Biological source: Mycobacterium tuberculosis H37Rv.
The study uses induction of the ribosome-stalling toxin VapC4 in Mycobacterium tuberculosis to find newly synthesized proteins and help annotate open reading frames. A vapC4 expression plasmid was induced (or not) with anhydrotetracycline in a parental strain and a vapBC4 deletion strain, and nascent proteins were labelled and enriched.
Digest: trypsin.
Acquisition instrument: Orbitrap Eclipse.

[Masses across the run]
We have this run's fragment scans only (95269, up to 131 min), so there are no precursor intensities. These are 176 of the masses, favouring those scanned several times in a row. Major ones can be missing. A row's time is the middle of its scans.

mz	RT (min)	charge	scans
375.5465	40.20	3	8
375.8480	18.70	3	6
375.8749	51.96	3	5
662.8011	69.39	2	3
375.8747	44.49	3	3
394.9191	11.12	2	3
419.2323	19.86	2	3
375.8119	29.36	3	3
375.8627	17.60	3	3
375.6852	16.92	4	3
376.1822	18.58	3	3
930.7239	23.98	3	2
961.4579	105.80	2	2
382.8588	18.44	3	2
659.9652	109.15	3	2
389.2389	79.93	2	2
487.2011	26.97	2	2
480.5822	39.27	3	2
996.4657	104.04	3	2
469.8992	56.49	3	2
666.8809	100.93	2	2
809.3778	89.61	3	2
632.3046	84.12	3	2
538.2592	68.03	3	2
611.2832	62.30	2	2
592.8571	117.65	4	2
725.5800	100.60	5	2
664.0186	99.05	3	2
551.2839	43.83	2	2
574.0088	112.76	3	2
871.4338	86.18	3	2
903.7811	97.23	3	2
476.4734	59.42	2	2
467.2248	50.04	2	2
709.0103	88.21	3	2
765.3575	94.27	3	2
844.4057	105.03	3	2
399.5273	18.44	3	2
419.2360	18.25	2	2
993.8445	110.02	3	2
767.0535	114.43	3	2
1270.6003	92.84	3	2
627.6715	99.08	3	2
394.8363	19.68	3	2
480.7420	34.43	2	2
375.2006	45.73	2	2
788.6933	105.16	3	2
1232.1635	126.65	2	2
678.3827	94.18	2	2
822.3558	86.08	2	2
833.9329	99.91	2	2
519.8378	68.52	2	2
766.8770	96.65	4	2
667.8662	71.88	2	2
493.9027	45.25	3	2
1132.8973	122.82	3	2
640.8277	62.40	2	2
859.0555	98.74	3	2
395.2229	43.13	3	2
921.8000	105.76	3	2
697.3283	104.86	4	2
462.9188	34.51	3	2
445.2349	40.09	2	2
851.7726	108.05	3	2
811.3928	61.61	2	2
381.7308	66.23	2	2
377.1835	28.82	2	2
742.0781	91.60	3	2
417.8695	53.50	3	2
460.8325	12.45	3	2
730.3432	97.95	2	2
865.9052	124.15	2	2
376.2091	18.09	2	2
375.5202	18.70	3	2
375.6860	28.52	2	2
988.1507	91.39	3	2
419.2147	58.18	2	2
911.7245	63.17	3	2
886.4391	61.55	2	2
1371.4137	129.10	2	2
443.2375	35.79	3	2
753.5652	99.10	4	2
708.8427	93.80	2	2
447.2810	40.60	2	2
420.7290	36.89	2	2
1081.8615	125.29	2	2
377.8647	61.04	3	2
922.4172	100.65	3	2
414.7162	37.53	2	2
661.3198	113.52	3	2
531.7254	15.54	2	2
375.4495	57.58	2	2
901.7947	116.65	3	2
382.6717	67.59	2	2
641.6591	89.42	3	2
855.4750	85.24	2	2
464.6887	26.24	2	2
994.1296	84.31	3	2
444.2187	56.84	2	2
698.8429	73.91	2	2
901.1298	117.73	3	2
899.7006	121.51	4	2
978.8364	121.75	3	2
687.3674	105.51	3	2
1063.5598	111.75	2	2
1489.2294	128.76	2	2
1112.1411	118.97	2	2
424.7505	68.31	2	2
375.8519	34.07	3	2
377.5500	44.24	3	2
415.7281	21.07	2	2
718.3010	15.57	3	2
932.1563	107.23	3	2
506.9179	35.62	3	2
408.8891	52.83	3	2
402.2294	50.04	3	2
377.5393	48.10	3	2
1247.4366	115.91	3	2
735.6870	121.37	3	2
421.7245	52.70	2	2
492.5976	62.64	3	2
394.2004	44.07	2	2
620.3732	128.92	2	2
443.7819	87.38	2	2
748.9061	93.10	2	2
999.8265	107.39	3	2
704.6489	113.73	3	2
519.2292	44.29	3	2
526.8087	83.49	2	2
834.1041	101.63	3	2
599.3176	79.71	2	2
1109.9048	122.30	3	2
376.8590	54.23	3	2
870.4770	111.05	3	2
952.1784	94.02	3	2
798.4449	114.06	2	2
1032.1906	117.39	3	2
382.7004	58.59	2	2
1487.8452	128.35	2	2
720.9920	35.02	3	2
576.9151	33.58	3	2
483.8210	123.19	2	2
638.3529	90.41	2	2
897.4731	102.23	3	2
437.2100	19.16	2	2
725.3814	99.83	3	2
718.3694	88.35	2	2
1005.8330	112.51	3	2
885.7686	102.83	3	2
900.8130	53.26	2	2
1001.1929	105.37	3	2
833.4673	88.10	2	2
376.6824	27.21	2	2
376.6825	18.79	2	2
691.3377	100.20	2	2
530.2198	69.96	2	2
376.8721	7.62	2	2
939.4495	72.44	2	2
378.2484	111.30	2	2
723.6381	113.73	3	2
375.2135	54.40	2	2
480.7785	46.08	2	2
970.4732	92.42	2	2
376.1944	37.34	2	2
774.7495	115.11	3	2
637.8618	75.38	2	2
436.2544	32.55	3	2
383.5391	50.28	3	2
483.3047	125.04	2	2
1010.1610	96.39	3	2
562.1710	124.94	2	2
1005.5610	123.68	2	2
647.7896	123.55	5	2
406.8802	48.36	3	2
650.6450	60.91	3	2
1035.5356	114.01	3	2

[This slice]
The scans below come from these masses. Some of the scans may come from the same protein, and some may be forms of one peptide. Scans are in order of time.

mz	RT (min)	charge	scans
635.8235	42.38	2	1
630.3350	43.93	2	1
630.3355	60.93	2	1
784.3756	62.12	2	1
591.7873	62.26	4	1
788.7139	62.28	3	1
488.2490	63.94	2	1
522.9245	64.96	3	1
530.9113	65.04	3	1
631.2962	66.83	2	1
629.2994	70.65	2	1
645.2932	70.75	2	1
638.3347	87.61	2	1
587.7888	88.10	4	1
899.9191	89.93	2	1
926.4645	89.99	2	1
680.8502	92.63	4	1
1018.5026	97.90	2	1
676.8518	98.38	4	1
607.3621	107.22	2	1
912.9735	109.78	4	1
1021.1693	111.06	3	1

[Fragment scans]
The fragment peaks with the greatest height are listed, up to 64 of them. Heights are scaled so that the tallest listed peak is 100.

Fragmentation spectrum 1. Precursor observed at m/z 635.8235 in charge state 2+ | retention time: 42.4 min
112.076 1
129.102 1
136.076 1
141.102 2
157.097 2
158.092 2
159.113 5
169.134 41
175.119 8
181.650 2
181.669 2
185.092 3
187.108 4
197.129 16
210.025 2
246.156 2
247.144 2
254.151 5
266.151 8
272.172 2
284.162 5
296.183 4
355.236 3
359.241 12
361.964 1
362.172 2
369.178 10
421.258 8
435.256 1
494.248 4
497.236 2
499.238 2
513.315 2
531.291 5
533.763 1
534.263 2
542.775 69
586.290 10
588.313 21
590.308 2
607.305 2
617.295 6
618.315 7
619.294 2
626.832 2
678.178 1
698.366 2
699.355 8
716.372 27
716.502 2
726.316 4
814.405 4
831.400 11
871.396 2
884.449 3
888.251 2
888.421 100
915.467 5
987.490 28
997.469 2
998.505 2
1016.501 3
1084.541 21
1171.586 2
Ion assignments:
y1 175.12
y2 246.16
y3 359.24
y5 531.29
y6 588.31
y7 716.37
y8 831.40
y9 888.42
y10 987.49
y10²⁺ 494.25
y11 1084.54
y11²⁺ 542.78
y12 1171.59
y12²⁺ 586.29
b2 187.11
b3 284.16
y1-NH3 158.09
y7-H2O 698.37
y9-NH3 871.40
y11-NH3²⁺ 534.26
b3-H2O 266.15
a2 159.11
int. VG-CO 129.10
int. VG 157.10
int. PV-CO 169.13
int. SP 185.09
int. PV 197.13
int. PVG 254.15
int. PVGD 369.18
int. PVGDQ 497.24
Putative IDs:
  VSPVGDQGGDIAR - 0.99
Source protein: Putative acyltransferase Rv0859 (fadA, O53871)

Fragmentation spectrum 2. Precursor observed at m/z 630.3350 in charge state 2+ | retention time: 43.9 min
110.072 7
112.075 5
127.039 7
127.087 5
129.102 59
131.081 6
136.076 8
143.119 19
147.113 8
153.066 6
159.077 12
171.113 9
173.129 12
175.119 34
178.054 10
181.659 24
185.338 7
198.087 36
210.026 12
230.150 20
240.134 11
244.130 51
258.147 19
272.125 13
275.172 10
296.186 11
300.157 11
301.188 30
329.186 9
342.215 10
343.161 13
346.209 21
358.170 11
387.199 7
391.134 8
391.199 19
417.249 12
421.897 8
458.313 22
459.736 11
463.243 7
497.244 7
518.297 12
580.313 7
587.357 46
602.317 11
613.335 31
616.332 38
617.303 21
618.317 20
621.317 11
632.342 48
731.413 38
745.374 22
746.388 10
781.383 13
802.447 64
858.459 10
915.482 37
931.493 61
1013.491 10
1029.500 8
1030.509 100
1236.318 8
Ion assignments:
y1 147.11
y2 275.17
y3 346.21
y4 417.25
y5 518.30
y6 632.34
y7 731.41
y8 802.45
y9 931.49
b2 159.08
b4 329.19
y1-H2O 129.10
y2-NH3 258.15
b3-H2O 198.09
a2 131.08
a4 301.19
int. TAA 244.13
int. GLE 300.16
Putative IDs:
  ASGLEAVNTAAQK - 0.99
Source protein: Putative acyltransferase Rv0859 (fadA, O53871)

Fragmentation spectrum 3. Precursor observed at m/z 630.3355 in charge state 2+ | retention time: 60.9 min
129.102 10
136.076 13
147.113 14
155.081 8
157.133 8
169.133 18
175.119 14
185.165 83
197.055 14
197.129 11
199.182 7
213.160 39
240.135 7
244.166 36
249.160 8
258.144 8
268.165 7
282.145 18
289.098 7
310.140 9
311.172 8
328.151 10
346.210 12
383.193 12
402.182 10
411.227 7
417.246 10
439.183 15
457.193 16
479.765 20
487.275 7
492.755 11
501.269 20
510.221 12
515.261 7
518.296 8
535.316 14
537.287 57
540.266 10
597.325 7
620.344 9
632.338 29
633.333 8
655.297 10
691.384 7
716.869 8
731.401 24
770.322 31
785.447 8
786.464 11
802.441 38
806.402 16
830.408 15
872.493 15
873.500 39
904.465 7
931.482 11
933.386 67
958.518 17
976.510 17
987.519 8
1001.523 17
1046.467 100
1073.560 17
Same precursor as scan 2, but 17 min later. The peaks in common include that scan's y1, y3, y4, y5, y6, y7, y8 and y9.
Ion assignments:
y1 147.11
y3 346.21
y4 417.25
y5 518.30
y6 632.34
y7 731.40
y8 802.44
y9 931.48
y1-H2O 129.10
y2-NH3 258.14
y5-NH3 501.27
b4-H2O 311.17
Putative IDs:
  ASGLEAVNTAAQK - 0.99
Source protein: Putative acyltransferase Rv0859 (fadA, O53871)

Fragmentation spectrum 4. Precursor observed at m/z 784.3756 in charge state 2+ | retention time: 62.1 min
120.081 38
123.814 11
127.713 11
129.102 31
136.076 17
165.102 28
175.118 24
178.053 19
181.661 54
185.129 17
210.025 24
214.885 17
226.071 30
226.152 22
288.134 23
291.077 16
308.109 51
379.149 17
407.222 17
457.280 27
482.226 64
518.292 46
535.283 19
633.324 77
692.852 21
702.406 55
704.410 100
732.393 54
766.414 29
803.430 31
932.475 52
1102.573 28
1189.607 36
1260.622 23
Ion assignments:
y5 518.29
y6 633.32
y7 732.39
y8 803.43
y9 932.48
y11 1102.57
y12 1189.61
b2 308.11
b3 379.15
y1-H2O 129.10
Imm-F 120.08
Putative IDs:
  FC[Carbamidomethyl]ASGLEAVN[Deamidated]TAAQK - 0.95
Source protein: Putative acyltransferase Rv0859 (fadA, O53871)

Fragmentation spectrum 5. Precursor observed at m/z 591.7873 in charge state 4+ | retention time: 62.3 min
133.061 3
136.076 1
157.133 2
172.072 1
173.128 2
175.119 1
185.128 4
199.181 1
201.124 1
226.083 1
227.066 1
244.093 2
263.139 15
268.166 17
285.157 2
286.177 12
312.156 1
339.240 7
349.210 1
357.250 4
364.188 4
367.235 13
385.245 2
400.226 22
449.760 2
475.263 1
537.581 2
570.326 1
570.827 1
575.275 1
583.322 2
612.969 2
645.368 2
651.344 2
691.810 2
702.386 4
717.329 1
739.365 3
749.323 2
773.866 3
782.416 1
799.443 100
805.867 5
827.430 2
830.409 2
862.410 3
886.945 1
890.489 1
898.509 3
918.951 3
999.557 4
Ion assignments:
y3 349.21
y11²⁺ 691.81
y12²⁺ 749.32
y13²⁺ 805.87
y13³⁺ 537.58
y14²⁺ 862.41
y14³⁺ 575.28
y15²⁺ 918.95
y15³⁺ 612.97
b2 244.09
y12-CH4SO²⁺ 717.33
y13-CH4SO²⁺ 773.87
y14-CH4SO²⁺ 830.41
y15-CH4SO²⁺ 886.95
b2-H2O 226.08
b2-NH3 227.07
Putative IDs:
  DQNGLLILDHDEHM[Oxidation]RPDTTK - 0.90
Source protein: Putative acyltransferase Rv0859 (fadA, O53871)
Further peaks fit a co-eluting peptide: LATVPGGLSAAAR/2 at m/z 592.34, with y1 175.12, b2 185.13, b3 286.18, b4 385.25, y5 475.26, y7 645.37, y8 702.39, y9 799.44, y10 898.51, y11 999.56

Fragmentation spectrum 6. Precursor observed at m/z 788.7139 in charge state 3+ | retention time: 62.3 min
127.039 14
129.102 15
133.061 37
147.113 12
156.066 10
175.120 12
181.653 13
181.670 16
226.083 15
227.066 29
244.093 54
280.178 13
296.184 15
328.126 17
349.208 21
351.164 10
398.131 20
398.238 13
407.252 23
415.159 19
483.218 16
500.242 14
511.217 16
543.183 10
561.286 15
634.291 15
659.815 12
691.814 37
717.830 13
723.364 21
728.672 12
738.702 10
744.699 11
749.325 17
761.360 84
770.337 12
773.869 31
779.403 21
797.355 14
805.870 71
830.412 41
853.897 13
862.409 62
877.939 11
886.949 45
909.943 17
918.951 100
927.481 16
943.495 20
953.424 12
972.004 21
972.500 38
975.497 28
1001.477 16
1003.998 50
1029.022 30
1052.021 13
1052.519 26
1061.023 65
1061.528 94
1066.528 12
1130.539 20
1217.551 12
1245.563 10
Same neutral mass as scan 5, at another charge and at about the same time. The peaks in common include that scan's b2, y3, y11²⁺, y12²⁺, y13²⁺, y14²⁺ and y15²⁺.
Ion assignments:
y1 147.11
y3 349.21
y5 561.29
y8 1001.48
y9 1130.54
y10 1245.56
y11²⁺ 691.81
y12²⁺ 749.33
y13²⁺ 805.87
y14²⁺ 862.41
y15²⁺ 918.95
y16²⁺ 975.50
y17²⁺ 1004.00
y18²⁺ 1061.02
b2 244.09
b4 415.16
y1-H2O 129.10
y9-CH4SO 1066.53
y11-CH4SO²⁺ 659.82
y13-CH4SO²⁺ 773.87
y13-NH3²⁺ 797.36
y14-CH4SO²⁺ 830.41
y14-NH3²⁺ 853.90
y15-CH4SO²⁺ 886.95
y15-H2O²⁺ 909.94
y16-CH4SO²⁺ 943.50
y17-CH4SO²⁺ 972.00
y18-CH4SO²⁺ 1029.02
y18-H2O²⁺ 1052.02
y18-NH3²⁺ 1052.52
b2-H2O 226.08
b2-NH3 227.07
b4-NH3 398.13
b5-NH3 511.22
int. NGLL 398.24
y17-CH4SO²⁺ 13C 972.50
y18²⁺ 13C 1061.53
Putative IDs:
  DQNGLLILDHDEHM[Oxidation]RPDTTK - 0.99
Source protein: Putative acyltransferase Rv0859 (fadA, O53871)

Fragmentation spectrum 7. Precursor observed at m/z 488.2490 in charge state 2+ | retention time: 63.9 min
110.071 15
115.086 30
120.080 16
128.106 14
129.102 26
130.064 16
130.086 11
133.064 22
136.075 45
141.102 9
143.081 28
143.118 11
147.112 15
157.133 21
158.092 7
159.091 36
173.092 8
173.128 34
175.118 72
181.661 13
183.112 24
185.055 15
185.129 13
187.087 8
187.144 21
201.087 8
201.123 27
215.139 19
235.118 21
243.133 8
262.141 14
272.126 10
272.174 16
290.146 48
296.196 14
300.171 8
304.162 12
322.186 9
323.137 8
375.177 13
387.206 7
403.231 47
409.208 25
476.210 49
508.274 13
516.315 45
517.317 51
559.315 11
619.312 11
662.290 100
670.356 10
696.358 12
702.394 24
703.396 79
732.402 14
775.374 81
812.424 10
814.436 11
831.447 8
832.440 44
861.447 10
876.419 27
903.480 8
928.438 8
Ion assignments:
y1 175.12
y2 290.15
y4 476.21
y5 662.29
y6 775.37
y7 876.42
b2 201.12
y1-NH3 158.09
y5-NH3²⁺ 323.14
b2-H2O 183.11
b3-H2O 296.20
a2 173.13
Imm-W 159.09
Putative IDs:
  VTLWADDR - 0.99
Source protein: Probable arylsulfatase AtsB (Aryl-sulfate sulphohydrolase) (Sulfatase) (atsB, O65931)
Further peaks fit a co-eluting peptide: AAEWIVER/2 at m/z 487.26, with b2 143.08, b3 272.13, y2 304.16, y3 403.23, y4 516.32, b6 670.36, y5 702.39

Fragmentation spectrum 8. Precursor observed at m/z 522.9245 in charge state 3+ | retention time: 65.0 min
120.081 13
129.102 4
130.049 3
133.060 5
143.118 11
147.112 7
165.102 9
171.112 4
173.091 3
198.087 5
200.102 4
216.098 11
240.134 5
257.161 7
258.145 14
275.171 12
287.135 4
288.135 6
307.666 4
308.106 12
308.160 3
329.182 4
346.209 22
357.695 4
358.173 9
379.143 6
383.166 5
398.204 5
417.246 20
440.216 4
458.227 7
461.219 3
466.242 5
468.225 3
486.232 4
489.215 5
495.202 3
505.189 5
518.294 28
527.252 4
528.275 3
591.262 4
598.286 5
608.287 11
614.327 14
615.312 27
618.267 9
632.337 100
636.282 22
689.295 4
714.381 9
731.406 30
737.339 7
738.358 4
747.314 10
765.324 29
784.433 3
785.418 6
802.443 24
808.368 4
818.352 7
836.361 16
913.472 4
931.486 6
Relative to scan 4, the neutral mass is about 0.98 Da lighter. The peaks in common include that scan's b2, b3 and y5. Moved by the same mass: scan 4's y6 to 632.34, y7 to 731.41, y8 to 802.44, y9 to 931.49.
Ion assignments:
y1 147.11
y2 275.17
y3 346.21
y4 417.25
y5 518.29
y6 632.34
y7 731.41
y8 802.44
y9 931.49
y9²⁺ 466.24
b2 308.11
b3 379.14
b6 636.28
b7 765.32
b8 836.36
y1-H2O 129.10
y2-H2O 257.16
y2-NH3 258.15
y3-NH3 329.18
y6-H2O 614.33
y6-NH3 615.31
y6-H2O²⁺ 307.67
y6-NH3²⁺ 308.16
y7-NH3 714.38
y7-NH3²⁺ 357.70
y8-H2O 784.43
y8-NH3 785.42
y9-H2O 913.47
b5-H2O 505.19
b6-H2O 618.27
b7-H2O 747.31
b8-H2O 818.35
a6 608.29
a8 808.37
int. GL-CO 143.12
int. GL 171.11
int. TA 173.09
int. NT-H2O 198.09
int. AQ 200.10
int. NT 216.10
int. NTA 287.14
int. NTAA 358.17
Imm-F 120.08
Putative IDs:
  FC[Carbamidomethyl]ASGLEAVNTAAQK - 0.99
Source protein: Putative acyltransferase Rv0859 (fadA, O53871)

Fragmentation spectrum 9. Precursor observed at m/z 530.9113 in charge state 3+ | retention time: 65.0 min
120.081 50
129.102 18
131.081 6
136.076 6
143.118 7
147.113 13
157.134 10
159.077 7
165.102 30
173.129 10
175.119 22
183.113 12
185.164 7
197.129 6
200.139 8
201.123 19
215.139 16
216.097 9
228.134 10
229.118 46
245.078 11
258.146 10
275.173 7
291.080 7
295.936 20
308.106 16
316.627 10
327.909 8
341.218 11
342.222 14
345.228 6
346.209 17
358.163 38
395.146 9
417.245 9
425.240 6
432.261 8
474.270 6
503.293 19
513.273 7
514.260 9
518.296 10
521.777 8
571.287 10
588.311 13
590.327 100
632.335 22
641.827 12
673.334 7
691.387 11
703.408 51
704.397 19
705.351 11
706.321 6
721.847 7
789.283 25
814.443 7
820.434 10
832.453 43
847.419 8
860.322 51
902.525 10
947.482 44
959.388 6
Compared with scan 8, the neutral mass is about 23.96 Da heavier. Shared peaks include that scan's b2, y1, y2, y3, y4, y5 and y6. Moved by the same mass: scan 8's b7 to 789.28, b8 to 860.32.
Ion assignments:
y1 147.11
y2 275.17
y3 346.21
y4 417.25
y5 518.30
y6 632.34
b2 308.11
b7 789.28
b8 860.32
b9 959.39
y1-H2O 129.10
y2-NH3 258.15
int. ASG 216.10
Imm-F 120.08
Putative IDs:
  FC[Carbamidomethyl]ASGLEAVNTAAQK with an aluminium ion in place of three protons (+23.958 Da); the site is not settled - 0.90
Source protein: Putative acyltransferase Rv0859 (fadA, O53871)

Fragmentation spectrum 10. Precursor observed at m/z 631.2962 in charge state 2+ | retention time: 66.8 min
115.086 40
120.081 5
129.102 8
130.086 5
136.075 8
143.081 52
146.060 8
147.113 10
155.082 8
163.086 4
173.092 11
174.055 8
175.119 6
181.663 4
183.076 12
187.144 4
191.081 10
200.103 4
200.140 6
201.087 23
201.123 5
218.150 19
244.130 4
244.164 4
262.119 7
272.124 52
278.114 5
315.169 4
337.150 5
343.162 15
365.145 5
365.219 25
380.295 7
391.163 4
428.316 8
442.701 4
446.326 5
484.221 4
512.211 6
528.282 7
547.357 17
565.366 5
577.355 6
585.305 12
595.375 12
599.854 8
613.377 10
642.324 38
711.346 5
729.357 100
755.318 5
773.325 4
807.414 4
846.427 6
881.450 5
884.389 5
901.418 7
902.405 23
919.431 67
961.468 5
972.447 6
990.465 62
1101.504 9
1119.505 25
Ion assignments:
y1 147.11
y2 218.15
y3 365.22
y4 528.28
y5 585.31
y6 642.32
y7 729.36
y8 919.43
y9 990.47
y10 1119.51
b2 143.08
b3 272.12
b4 343.16
y1-H2O 129.10
y1-NH3 130.09
y2-H2O 200.14
y2-NH3 201.12
y7-H2O 711.35
y8-H2O 901.42
y8-NH3 902.41
y10-H2O 1101.50
a2 115.09
a3 244.13
a4 315.17
int. AE-CO 173.09
int. AE-H2O 183.08
int. AE 201.09
int. AW[Trp->Kynurenin] 262.12
int. W[Trp->Kynurenin]S 278.11
int. SGGY 365.15
int. EAW[Trp->Kynurenin] 391.16
Imm-F 120.08
Imm-Y 136.08
Putative IDs:
  AAEAW[Trp->Kynurenin]SGGYFAK - 0.90
Source protein: Putative acyltransferase Rv0859 (fadA, O53871)

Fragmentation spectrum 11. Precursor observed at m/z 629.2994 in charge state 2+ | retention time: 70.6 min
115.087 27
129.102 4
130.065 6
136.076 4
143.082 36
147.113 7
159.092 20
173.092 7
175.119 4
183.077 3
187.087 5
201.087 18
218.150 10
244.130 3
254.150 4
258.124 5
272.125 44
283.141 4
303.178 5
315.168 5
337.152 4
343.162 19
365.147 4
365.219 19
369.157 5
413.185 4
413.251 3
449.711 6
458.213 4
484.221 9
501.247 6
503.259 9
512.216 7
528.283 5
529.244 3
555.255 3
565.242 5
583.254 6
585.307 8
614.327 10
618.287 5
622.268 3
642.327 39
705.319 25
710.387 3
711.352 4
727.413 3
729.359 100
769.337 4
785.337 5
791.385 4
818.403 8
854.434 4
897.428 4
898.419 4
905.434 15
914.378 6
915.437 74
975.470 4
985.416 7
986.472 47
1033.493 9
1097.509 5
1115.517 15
Against scan 10, the neutral mass is about 3.99 Da lighter. Shared peaks include scan 10's b4, y1, y2, y3, y4, y5, y6 and y7. Moved by the same mass: that scan's y8 to 915.44, y9 to 986.47, y10 to 1115.52.
Ion assignments:
y1 147.11
y2 218.15
y3 365.22
y4 528.28
y5 585.31
y6 642.33
y7 729.36
y8 915.44
y9 986.47
y10 1115.52
b2 143.08
b3 272.13
b4 343.16
b5 529.24
y1-H2O 129.10
y7-H2O 711.35
y8-H2O 897.43
y8-NH3 898.42
y8-NH3²⁺ 449.71
y10-H2O 1097.51
a2 115.09
a3 244.13
a4 315.17
a5 501.25
int. AE-CO 173.09
int. AE-H2O 183.08
int. AE 201.09
int. AW 258.12
int. SGGY 365.15
Imm-Y 136.08
Imm-W 159.09
Putative IDs:
  AAEAWSGGYFAK - 0.99
Source protein: Putative acyltransferase Rv0859 (fadA, O53871)

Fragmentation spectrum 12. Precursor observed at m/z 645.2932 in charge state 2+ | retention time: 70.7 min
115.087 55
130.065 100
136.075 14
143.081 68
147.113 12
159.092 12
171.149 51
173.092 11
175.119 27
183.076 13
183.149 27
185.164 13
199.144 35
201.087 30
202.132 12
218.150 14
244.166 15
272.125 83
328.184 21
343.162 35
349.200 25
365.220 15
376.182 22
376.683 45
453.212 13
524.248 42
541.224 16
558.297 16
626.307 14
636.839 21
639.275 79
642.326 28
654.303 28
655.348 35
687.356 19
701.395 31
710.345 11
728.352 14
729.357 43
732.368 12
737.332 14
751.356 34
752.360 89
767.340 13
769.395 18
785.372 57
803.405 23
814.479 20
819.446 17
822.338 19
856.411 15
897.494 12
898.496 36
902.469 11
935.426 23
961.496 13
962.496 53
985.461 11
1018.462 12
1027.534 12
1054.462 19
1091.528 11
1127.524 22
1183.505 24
Compared with scan 11, this peptide measures about 31.99 Da heavier. Recurring here: scan 11's b2, b3, b4, y1, y2, y3, y6 and y7. Moved by the same mass: scan 11's y9 to 1018.46.
Ion assignments:
y1 147.11
y2 218.15
y3 365.22
y6 642.33
y7 729.36
y9 1018.46
b2 143.08
b3 272.13
b4 343.16
a2 115.09
Imm-Y 136.08
Imm-W 159.09
Putative IDs:
  AAEAW[Dioxidation]SGGYFAK - 0.90
Source protein: Putative acyltransferase Rv0859 (fadA, O53871)

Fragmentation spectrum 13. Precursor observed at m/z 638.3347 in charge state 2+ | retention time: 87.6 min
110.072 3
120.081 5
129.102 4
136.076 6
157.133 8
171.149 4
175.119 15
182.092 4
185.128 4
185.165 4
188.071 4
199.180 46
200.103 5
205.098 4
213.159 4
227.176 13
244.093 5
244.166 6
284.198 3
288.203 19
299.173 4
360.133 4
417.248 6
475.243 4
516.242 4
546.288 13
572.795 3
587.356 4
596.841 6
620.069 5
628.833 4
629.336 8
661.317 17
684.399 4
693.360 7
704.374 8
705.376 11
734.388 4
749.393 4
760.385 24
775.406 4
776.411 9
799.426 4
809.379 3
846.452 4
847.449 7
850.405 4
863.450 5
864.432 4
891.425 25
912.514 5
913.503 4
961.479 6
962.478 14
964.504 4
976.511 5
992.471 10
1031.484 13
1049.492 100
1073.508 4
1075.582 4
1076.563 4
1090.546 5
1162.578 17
Ion assignments:
y1 175.12
y3 417.25
y4 546.29
y5 661.32
y6 760.39
y7 891.43
y8 992.47
y9 1049.49
y10 1162.58
b2 227.18
b3 284.20
y9-H2O 1031.48
y9-H2O²⁺ 516.24
a2 199.18
parent-H2O²⁺ 629.34
Putative IDs:
  ILGTMVDELER - 0.99
Source protein: Putative acyltransferase Rv0859 (fadA, O53871)

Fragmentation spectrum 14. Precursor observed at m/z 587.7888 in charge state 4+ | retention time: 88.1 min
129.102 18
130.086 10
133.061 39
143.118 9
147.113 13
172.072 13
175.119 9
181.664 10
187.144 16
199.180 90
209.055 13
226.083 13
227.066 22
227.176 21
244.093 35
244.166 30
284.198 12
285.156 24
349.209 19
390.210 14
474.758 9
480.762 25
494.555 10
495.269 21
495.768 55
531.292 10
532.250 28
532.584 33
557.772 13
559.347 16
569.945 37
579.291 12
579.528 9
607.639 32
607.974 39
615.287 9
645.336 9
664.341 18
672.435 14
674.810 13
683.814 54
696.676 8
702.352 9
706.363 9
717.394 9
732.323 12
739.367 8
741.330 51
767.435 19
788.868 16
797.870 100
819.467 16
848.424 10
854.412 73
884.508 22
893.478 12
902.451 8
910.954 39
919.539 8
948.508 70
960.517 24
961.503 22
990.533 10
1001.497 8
Compared with scan 6, the neutral mass is about 15.99 Da lighter. Shared peaks include scan 6's b2, y1 and y3. Shifted by that mass, divided by the ion's charge: that scan's y11²⁺ to 683.81, y12²⁺ to 741.33, y13²⁺ to 797.87, y14²⁺ to 854.41, y15²⁺ to 910.95.
Ion assignments:
y1 147.11
y3 349.21
y6 717.39
y7 848.42
y9²⁺ 557.77
y10²⁺ 615.29
y11²⁺ 683.81
y12²⁺ 741.33
y12³⁺ 494.56
y13²⁺ 797.87
y13³⁺ 532.25
y14²⁺ 854.41
y14³⁺ 569.95
y15²⁺ 910.95
y15³⁺ 607.64
y16³⁺ 645.34
y17³⁺ 664.34
y18³⁺ 702.35
b2 244.09
y1-H2O 129.10
y1-NH3 130.09
y11-H2O²⁺ 674.81
y12-H2O²⁺ 732.32
y13-H2O²⁺ 788.87
b2-H2O 226.08
b2-NH3 227.07
int. NG 172.07
int. LL-CO 199.18
int. LL 227.18
int. GLL 284.20
int. NGL 285.16
y13³⁺ 13C 532.58
y15³⁺ 13C 607.97
Putative IDs:
  DQNGLLILDHDEHMRPDTTK - 0.99
Source protein: Putative acyltransferase Rv0859 (fadA, O53871)

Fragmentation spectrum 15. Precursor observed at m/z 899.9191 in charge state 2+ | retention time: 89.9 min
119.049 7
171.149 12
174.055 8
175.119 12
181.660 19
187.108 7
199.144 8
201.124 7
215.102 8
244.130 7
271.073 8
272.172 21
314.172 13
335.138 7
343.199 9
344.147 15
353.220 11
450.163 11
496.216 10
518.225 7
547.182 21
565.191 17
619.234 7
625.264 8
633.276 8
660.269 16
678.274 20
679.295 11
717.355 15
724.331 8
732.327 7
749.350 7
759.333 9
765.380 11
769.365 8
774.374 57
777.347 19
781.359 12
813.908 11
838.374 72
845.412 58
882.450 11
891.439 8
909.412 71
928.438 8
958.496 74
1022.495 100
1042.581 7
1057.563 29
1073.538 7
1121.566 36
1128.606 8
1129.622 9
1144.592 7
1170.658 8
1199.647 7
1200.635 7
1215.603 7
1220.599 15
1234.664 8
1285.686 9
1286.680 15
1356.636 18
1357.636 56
Ion assignments:
y1 175.12
y4 496.22
y5 625.26
y6 724.33
y7 781.36
y8 838.37
y9 909.41
y10 1022.50
y11 1121.57
y12 1234.66
b3 335.14
b4 450.16
b5 565.19
b6 678.27
b7 777.35
y7-CH4SO 717.36
y8-CH4SO 774.37
y9-CH4SO 845.41
y10-CH4SO 958.50
y11-CH4SO 1057.56
y12-CH4SO 1170.66
y13-CH4SO 1285.69
b5-H2O 547.18
b6-H2O 660.27
b7-H2O 759.33
a7 749.35
int. DDL 344.15
Putative IDs:
  SGW[Trp->Kynurenin]DDLVLAGGVESM[Oxidation]SR - 0.85
Source protein: Putative acyltransferase Rv0859 (fadA, O53871)

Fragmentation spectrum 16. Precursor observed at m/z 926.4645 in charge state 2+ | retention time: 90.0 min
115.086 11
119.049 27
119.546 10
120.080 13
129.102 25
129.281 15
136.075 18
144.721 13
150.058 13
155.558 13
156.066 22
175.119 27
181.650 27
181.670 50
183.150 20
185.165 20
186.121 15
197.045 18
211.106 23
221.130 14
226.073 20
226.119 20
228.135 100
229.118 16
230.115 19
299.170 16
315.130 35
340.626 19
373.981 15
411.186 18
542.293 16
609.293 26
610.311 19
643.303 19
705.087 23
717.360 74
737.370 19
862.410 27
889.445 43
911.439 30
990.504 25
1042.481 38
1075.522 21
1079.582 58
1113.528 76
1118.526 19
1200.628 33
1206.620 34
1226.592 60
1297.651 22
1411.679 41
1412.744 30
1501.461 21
Ion assignments:
y1 150.06
y8 717.36
y10 911.44
y11 1042.48
y12 1113.53
y13 1226.59
y14 1297.65
y16 1411.68
b2 228.14
b2-NH3 211.11
b7-NH3 609.29
int. GAT 230.12
int. GGAI 299.17
Putative IDs:
  LNVNGGAIAMGHPLGATGAM - 0.90
Source protein: Putative acyltransferase Rv0859 (fadA, O53871)

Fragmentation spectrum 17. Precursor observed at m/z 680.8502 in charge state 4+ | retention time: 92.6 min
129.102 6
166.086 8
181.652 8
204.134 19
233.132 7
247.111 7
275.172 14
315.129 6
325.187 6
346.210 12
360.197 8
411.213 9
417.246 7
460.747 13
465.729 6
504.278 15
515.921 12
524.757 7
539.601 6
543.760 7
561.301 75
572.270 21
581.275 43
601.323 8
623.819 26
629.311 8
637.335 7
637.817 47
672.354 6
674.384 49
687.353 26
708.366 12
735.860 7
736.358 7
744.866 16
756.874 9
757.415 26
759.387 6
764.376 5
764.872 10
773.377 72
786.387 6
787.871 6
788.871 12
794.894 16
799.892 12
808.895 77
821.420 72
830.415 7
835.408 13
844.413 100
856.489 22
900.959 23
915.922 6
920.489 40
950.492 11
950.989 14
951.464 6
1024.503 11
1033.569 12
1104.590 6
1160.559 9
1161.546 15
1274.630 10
Ion assignments:
y2 204.13
y3 275.17
y4 346.21
y5 417.25
y6 504.28
y7 561.30
y8 674.38
y9 821.42
y9²⁺ 411.21
y10 920.49
y10²⁺ 460.75
y11 1033.57
b5 601.32
b7 759.39
b9²⁺ 465.73
b12 1161.55
b12²⁺ 581.28
b13 1274.63
b13²⁺ 637.82
b14²⁺ 687.35
b15²⁺ 744.87
b16²⁺ 773.38
b16³⁺ 515.92
b17²⁺ 808.90
b17³⁺ 539.60
b18²⁺ 844.41
b19²⁺ 900.96
b20²⁺ 950.49
y1-H2O 129.10
y10-CH4SO 856.49
b11-H2O²⁺ 543.76
b12-H2O²⁺ 572.27
b13-NH3²⁺ 629.31
b15-H2O²⁺ 735.86
b15-NH3²⁺ 736.36
b16-H2O²⁺ 764.38
b16-NH3²⁺ 764.87
b17-H2O²⁺ 799.89
b18-H2O²⁺ 835.41
int. VM[Oxidation] 247.11
int. DGAA 315.13
int. LVM[Oxidation] 360.20
b20²⁺ 13C 950.99
Putative IDs:
  INHVHTGGNSSGIVDGAALVM[Oxidation]IGSAAAGK - 0.99
Source protein: Putative acyltransferase Rv0859 (fadA, O53871)

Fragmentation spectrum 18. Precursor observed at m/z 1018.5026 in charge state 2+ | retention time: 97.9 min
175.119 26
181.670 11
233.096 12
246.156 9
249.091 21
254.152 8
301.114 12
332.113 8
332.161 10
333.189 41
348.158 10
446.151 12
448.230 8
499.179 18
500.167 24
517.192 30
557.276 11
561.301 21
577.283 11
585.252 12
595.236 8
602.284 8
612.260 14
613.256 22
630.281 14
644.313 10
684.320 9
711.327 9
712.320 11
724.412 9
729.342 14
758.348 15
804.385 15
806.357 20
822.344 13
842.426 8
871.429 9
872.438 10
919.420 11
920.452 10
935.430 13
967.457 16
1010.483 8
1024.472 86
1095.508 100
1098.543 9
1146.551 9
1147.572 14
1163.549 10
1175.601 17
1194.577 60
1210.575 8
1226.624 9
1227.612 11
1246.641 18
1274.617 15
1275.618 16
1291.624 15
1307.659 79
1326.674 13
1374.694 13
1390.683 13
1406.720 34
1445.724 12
Ion assignments:
y1 175.12
y2 246.16
y3 333.19
y5 561.30
y7 804.39
y8 967.46
y9 1024.47
y10 1095.51
y11 1194.58
y12 1307.66
y13 1406.72
b3 332.11
b4 446.15
b5 517.19
b6 630.28
b7 729.34
b8 842.43
b5-H2O 499.18
b5-NH3 500.17
b6-H2O 612.26
b7-H2O 711.33
b7-NH3 712.32
int. DNA 301.11
Putative IDs:
  SEDNALVLVAGYQDLDSAR - 0.99
Source protein: Probable arylsulfatase AtsB (Aryl-sulfate sulphohydrolase) (Sulfatase) (atsB, O65931)

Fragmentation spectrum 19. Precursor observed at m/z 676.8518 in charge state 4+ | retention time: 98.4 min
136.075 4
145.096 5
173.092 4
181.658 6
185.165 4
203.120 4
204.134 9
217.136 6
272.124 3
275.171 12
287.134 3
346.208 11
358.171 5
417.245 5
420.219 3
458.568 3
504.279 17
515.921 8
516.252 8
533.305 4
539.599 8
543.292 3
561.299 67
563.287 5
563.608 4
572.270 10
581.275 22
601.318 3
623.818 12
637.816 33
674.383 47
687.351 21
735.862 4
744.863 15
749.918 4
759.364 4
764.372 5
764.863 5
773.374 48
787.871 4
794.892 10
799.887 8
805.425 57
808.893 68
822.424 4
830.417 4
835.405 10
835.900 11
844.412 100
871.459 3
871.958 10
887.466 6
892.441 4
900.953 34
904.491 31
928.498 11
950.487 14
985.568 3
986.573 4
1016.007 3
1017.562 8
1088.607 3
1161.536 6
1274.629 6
Compared with scan 17, this peptide measures about 15.99 Da lighter. The peaks in common include that scan's b20²⁺, y2, y3, y4, y5, y6, y7 and y8. Moved by the same mass: that scan's y9 to 805.43, y10 to 904.49.
Ion assignments:
y2 204.13
y3 275.17
y4 346.21
y5 417.25
y6 504.28
y7 561.30
y8 674.38
y9 805.43
y10 904.49
y12 1088.61
b5 601.32
b12 1161.54
b12²⁺ 581.28
b13 1274.63
b13²⁺ 637.82
b14²⁺ 687.35
b14³⁺ 458.57
b15²⁺ 744.86
b16²⁺ 773.37
b16³⁺ 515.92
b17²⁺ 808.89
b17³⁺ 539.60
b18²⁺ 844.41
b19²⁺ 900.95
b20²⁺ 950.49
b21²⁺ 1016.01
y7-H2O 543.29
y10-NH3 887.47
b12-H2O²⁺ 572.27
b15-H2O²⁺ 735.86
b16-H2O²⁺ 764.37
b16-NH3²⁺ 764.86
b17-H2O²⁺ 799.89
b18-H2O²⁺ 835.41
b18-NH3²⁺ 835.90
b19-NH3²⁺ 892.44
int. VDG 272.12
int. GSAA 287.13
b16³⁺ 13C 516.25
Putative IDs:
  INHVHTGGNSSGIVDGAALVMIGSAAAGK - 0.99
Source protein: Putative acyltransferase Rv0859 (fadA, O53871)

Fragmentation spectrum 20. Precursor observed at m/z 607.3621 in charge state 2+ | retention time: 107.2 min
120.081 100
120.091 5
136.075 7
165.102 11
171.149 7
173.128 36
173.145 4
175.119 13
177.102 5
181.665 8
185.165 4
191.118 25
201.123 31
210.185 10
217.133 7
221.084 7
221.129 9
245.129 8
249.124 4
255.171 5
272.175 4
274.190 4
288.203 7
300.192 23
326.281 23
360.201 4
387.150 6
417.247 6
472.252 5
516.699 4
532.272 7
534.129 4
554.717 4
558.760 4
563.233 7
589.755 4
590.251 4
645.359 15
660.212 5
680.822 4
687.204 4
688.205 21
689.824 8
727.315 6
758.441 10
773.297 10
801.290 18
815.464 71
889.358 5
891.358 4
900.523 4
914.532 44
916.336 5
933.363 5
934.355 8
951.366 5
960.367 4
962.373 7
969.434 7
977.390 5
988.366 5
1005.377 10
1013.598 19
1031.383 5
Ion assignments:
y1 175.12
y2 288.20
y3 417.25
y4 532.27
y5 645.36
y6 758.44
y7 815.46
y8 914.53
y9 1013.60
b2 201.12
b3 300.19
a2 173.13
Putative IDs:
  SLVVGLIDELR - 0.99
Source protein: Putative acyltransferase Rv0859 (fadA, O53871)

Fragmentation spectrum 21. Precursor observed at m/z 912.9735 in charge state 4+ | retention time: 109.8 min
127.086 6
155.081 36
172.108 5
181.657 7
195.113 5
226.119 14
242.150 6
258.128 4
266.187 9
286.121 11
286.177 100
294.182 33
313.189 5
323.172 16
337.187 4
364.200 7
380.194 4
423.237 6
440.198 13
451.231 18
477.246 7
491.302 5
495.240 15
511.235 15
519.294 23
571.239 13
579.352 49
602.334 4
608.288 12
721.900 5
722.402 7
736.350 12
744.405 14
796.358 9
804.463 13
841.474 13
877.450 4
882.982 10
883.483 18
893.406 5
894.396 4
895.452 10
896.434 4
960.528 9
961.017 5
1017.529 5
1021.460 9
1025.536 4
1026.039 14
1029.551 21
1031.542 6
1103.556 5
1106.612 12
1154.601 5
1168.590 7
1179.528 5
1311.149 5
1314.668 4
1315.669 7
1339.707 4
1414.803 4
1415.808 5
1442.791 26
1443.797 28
Ion assignments:
y3 286.18
y6 579.35
y9 804.46
y15 1314.67
b3 242.15
b9 841.47
b12 1106.61
b13²⁺ 602.33
b16 1442.79
b16²⁺ 721.90
b20²⁺ 882.98
b23²⁺ 1025.54
a16 1414.80
int. PGA 226.12
int. PGM 286.12
int. PPV 294.18
int. GALA 313.19
int. APPG 323.17
int. APPA 337.19
int. PGAPG 380.19
int. PGMPG 440.20
int. PGAPGA 451.23
int. PPGAPG 477.25
int. PGAPGM 511.24
int. PGAPPV 519.29
int. PGMPGM 571.24
b16²⁺ 13C 722.40
b20²⁺ 13C 883.48
y15 13C 1315.67
a16 13C 1415.81
b16 13C 1443.80
Putative IDs:
  LGALAGAMRPPAPPAAPPGAPGMPGMPGMPGAPGAPPVPGI - 0.90

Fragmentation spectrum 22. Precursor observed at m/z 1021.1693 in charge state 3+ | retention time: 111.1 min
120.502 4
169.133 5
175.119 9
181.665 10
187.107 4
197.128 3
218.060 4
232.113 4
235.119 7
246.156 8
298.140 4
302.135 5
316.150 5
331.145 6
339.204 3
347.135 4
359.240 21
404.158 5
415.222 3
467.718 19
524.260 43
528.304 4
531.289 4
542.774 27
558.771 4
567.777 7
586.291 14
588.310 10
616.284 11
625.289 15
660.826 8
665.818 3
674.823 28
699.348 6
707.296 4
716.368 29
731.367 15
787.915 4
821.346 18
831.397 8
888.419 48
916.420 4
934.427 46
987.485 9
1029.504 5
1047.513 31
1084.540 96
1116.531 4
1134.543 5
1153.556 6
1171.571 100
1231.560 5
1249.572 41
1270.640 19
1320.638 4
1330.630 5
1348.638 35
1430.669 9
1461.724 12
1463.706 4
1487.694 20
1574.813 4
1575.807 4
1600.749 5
Against scan 1, the neutral mass is about 1790.85 Da heavier. Shared peaks include scan 1's y7, y8, y9, y10, y11, y11²⁺, y12 and y12²⁺.
Ion assignments:
y1 175.12
y2 246.16
y3 359.24
y5 531.29
y6 588.31
y7 716.37
y8 831.40
y9 888.42
y10 987.49
y11 1084.54
y11²⁺ 542.77
y12 1171.57
y12²⁺ 586.29
y13 1270.64
y14 1430.67
y15 1487.69
b2 235.12
b6 707.30
b7 821.35
b8 934.43
b8²⁺ 467.72
b9 1047.51
b9²⁺ 524.26
b10 1134.54
b10²⁺ 567.78
b11 1249.57
b11²⁺ 625.29
b12 1348.64
b12²⁺ 674.82
b13 1461.72
b13²⁺ 731.37
b14 1574.81
b14²⁺ 787.92
y7-NH3 699.35
y12-H2O 1153.56
b8-H2O 916.42
b9-H2O 1029.50
b10-H2O 1116.53
b10-H2O²⁺ 558.77
b11-H2O 1231.56
b11-H2O²⁺ 616.28
b12-H2O 1330.63
b12-H2O²⁺ 665.82
a12 1320.64
int. PV-CO 169.13
int. VS 187.11
int. PV 197.13
int. GC[Carbamidomethyl] 218.06
int. ISD-H2O 298.14
int. SDV 302.14
int. ISD 316.15
int. LGC[Carbamidomethyl] 331.15
int. GC[Carbamidomethyl]VS 404.16
int. ISDV 415.22
b14 13C 1575.81
Putative IDs:
  HPDLDENLISDVILGC[Carbamidomethyl]VSPVGDQGGDIAR - 0.99
Source protein: Putative acyltransferase Rv0859 (fadA, O53871)

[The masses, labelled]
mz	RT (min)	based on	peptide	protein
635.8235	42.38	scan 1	VSPVGDQGGDIAR	fadA
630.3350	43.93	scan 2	ASGLEAVNTAAQK	fadA
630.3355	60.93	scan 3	ASGLEAVNTAAQK	fadA
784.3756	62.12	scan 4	FC[Carbamidomethyl]ASGLEAVN[Deamidated]TAAQK	fadA
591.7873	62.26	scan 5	DQNGLLILDHDEHM[Oxidation]RPDTTK	fadA
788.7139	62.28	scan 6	DQNGLLILDHDEHM[Oxidation]RPDTTK	fadA
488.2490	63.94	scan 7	VTLWADDR	atsB
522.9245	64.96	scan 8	FC[Carbamidomethyl]ASGLEAVNTAAQK	fadA
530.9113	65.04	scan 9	FC[Carbamidomethyl]ASGLEAVNTAAQK plus an aluminium ion in place of three protons (+23.958 Da), site not determined	fadA
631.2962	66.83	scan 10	AAEAW[Trp->Kynurenin]SGGYFAK	fadA
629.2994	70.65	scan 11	AAEAWSGGYFAK	fadA
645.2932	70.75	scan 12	AAEAW[Dioxidation]SGGYFAK	fadA
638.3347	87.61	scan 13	ILGTMVDELER	fadA
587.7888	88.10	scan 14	DQNGLLILDHDEHMRPDTTK	fadA
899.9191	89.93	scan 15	SGW[Trp->Kynurenin]DDLVLAGGVESM[Oxidation]SR	fadA
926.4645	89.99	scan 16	LNVNGGAIAMGHPLGATGAM	fadA
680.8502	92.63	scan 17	INHVHTGGNSSGIVDGAALVM[Oxidation]IGSAAAGK	fadA
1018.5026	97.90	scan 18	SEDNALVLVAGYQDLDSAR	atsB
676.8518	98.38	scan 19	INHVHTGGNSSGIVDGAALVMIGSAAAGK	fadA
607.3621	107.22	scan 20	SLVVGLIDELR	fadA
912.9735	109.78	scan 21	LGALAGAMRPPAPPAAPPGAPGMPGMPGMPGAPGAPPVPGI	-
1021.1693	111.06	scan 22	HPDLDENLISDVILGC[Carbamidomethyl]VSPVGDQGGDIAR	fadA

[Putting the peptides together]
- Scans 1, 2, 3, 4, 5, 6, 8, 9, 10, 11, 12, 13, 14, 15, 16, 17, 19, 20 and 22: 11 peptides of Putative acyltransferase Rv0859 (fadA, O53871). These scans cover residues 30-40, 43-71, 91-105, 108-124, 178-189, 196-215, 248-276 and 348-378 of its 403 residues.
- Scans 7 and 18: 2 peptides of Probable arylsulfatase AtsB (Aryl-sulfate sulphohydrolase) (Sulfatase) (atsB, O65931). These scans cover residues 3-21 and 883-890 of its 970 residues.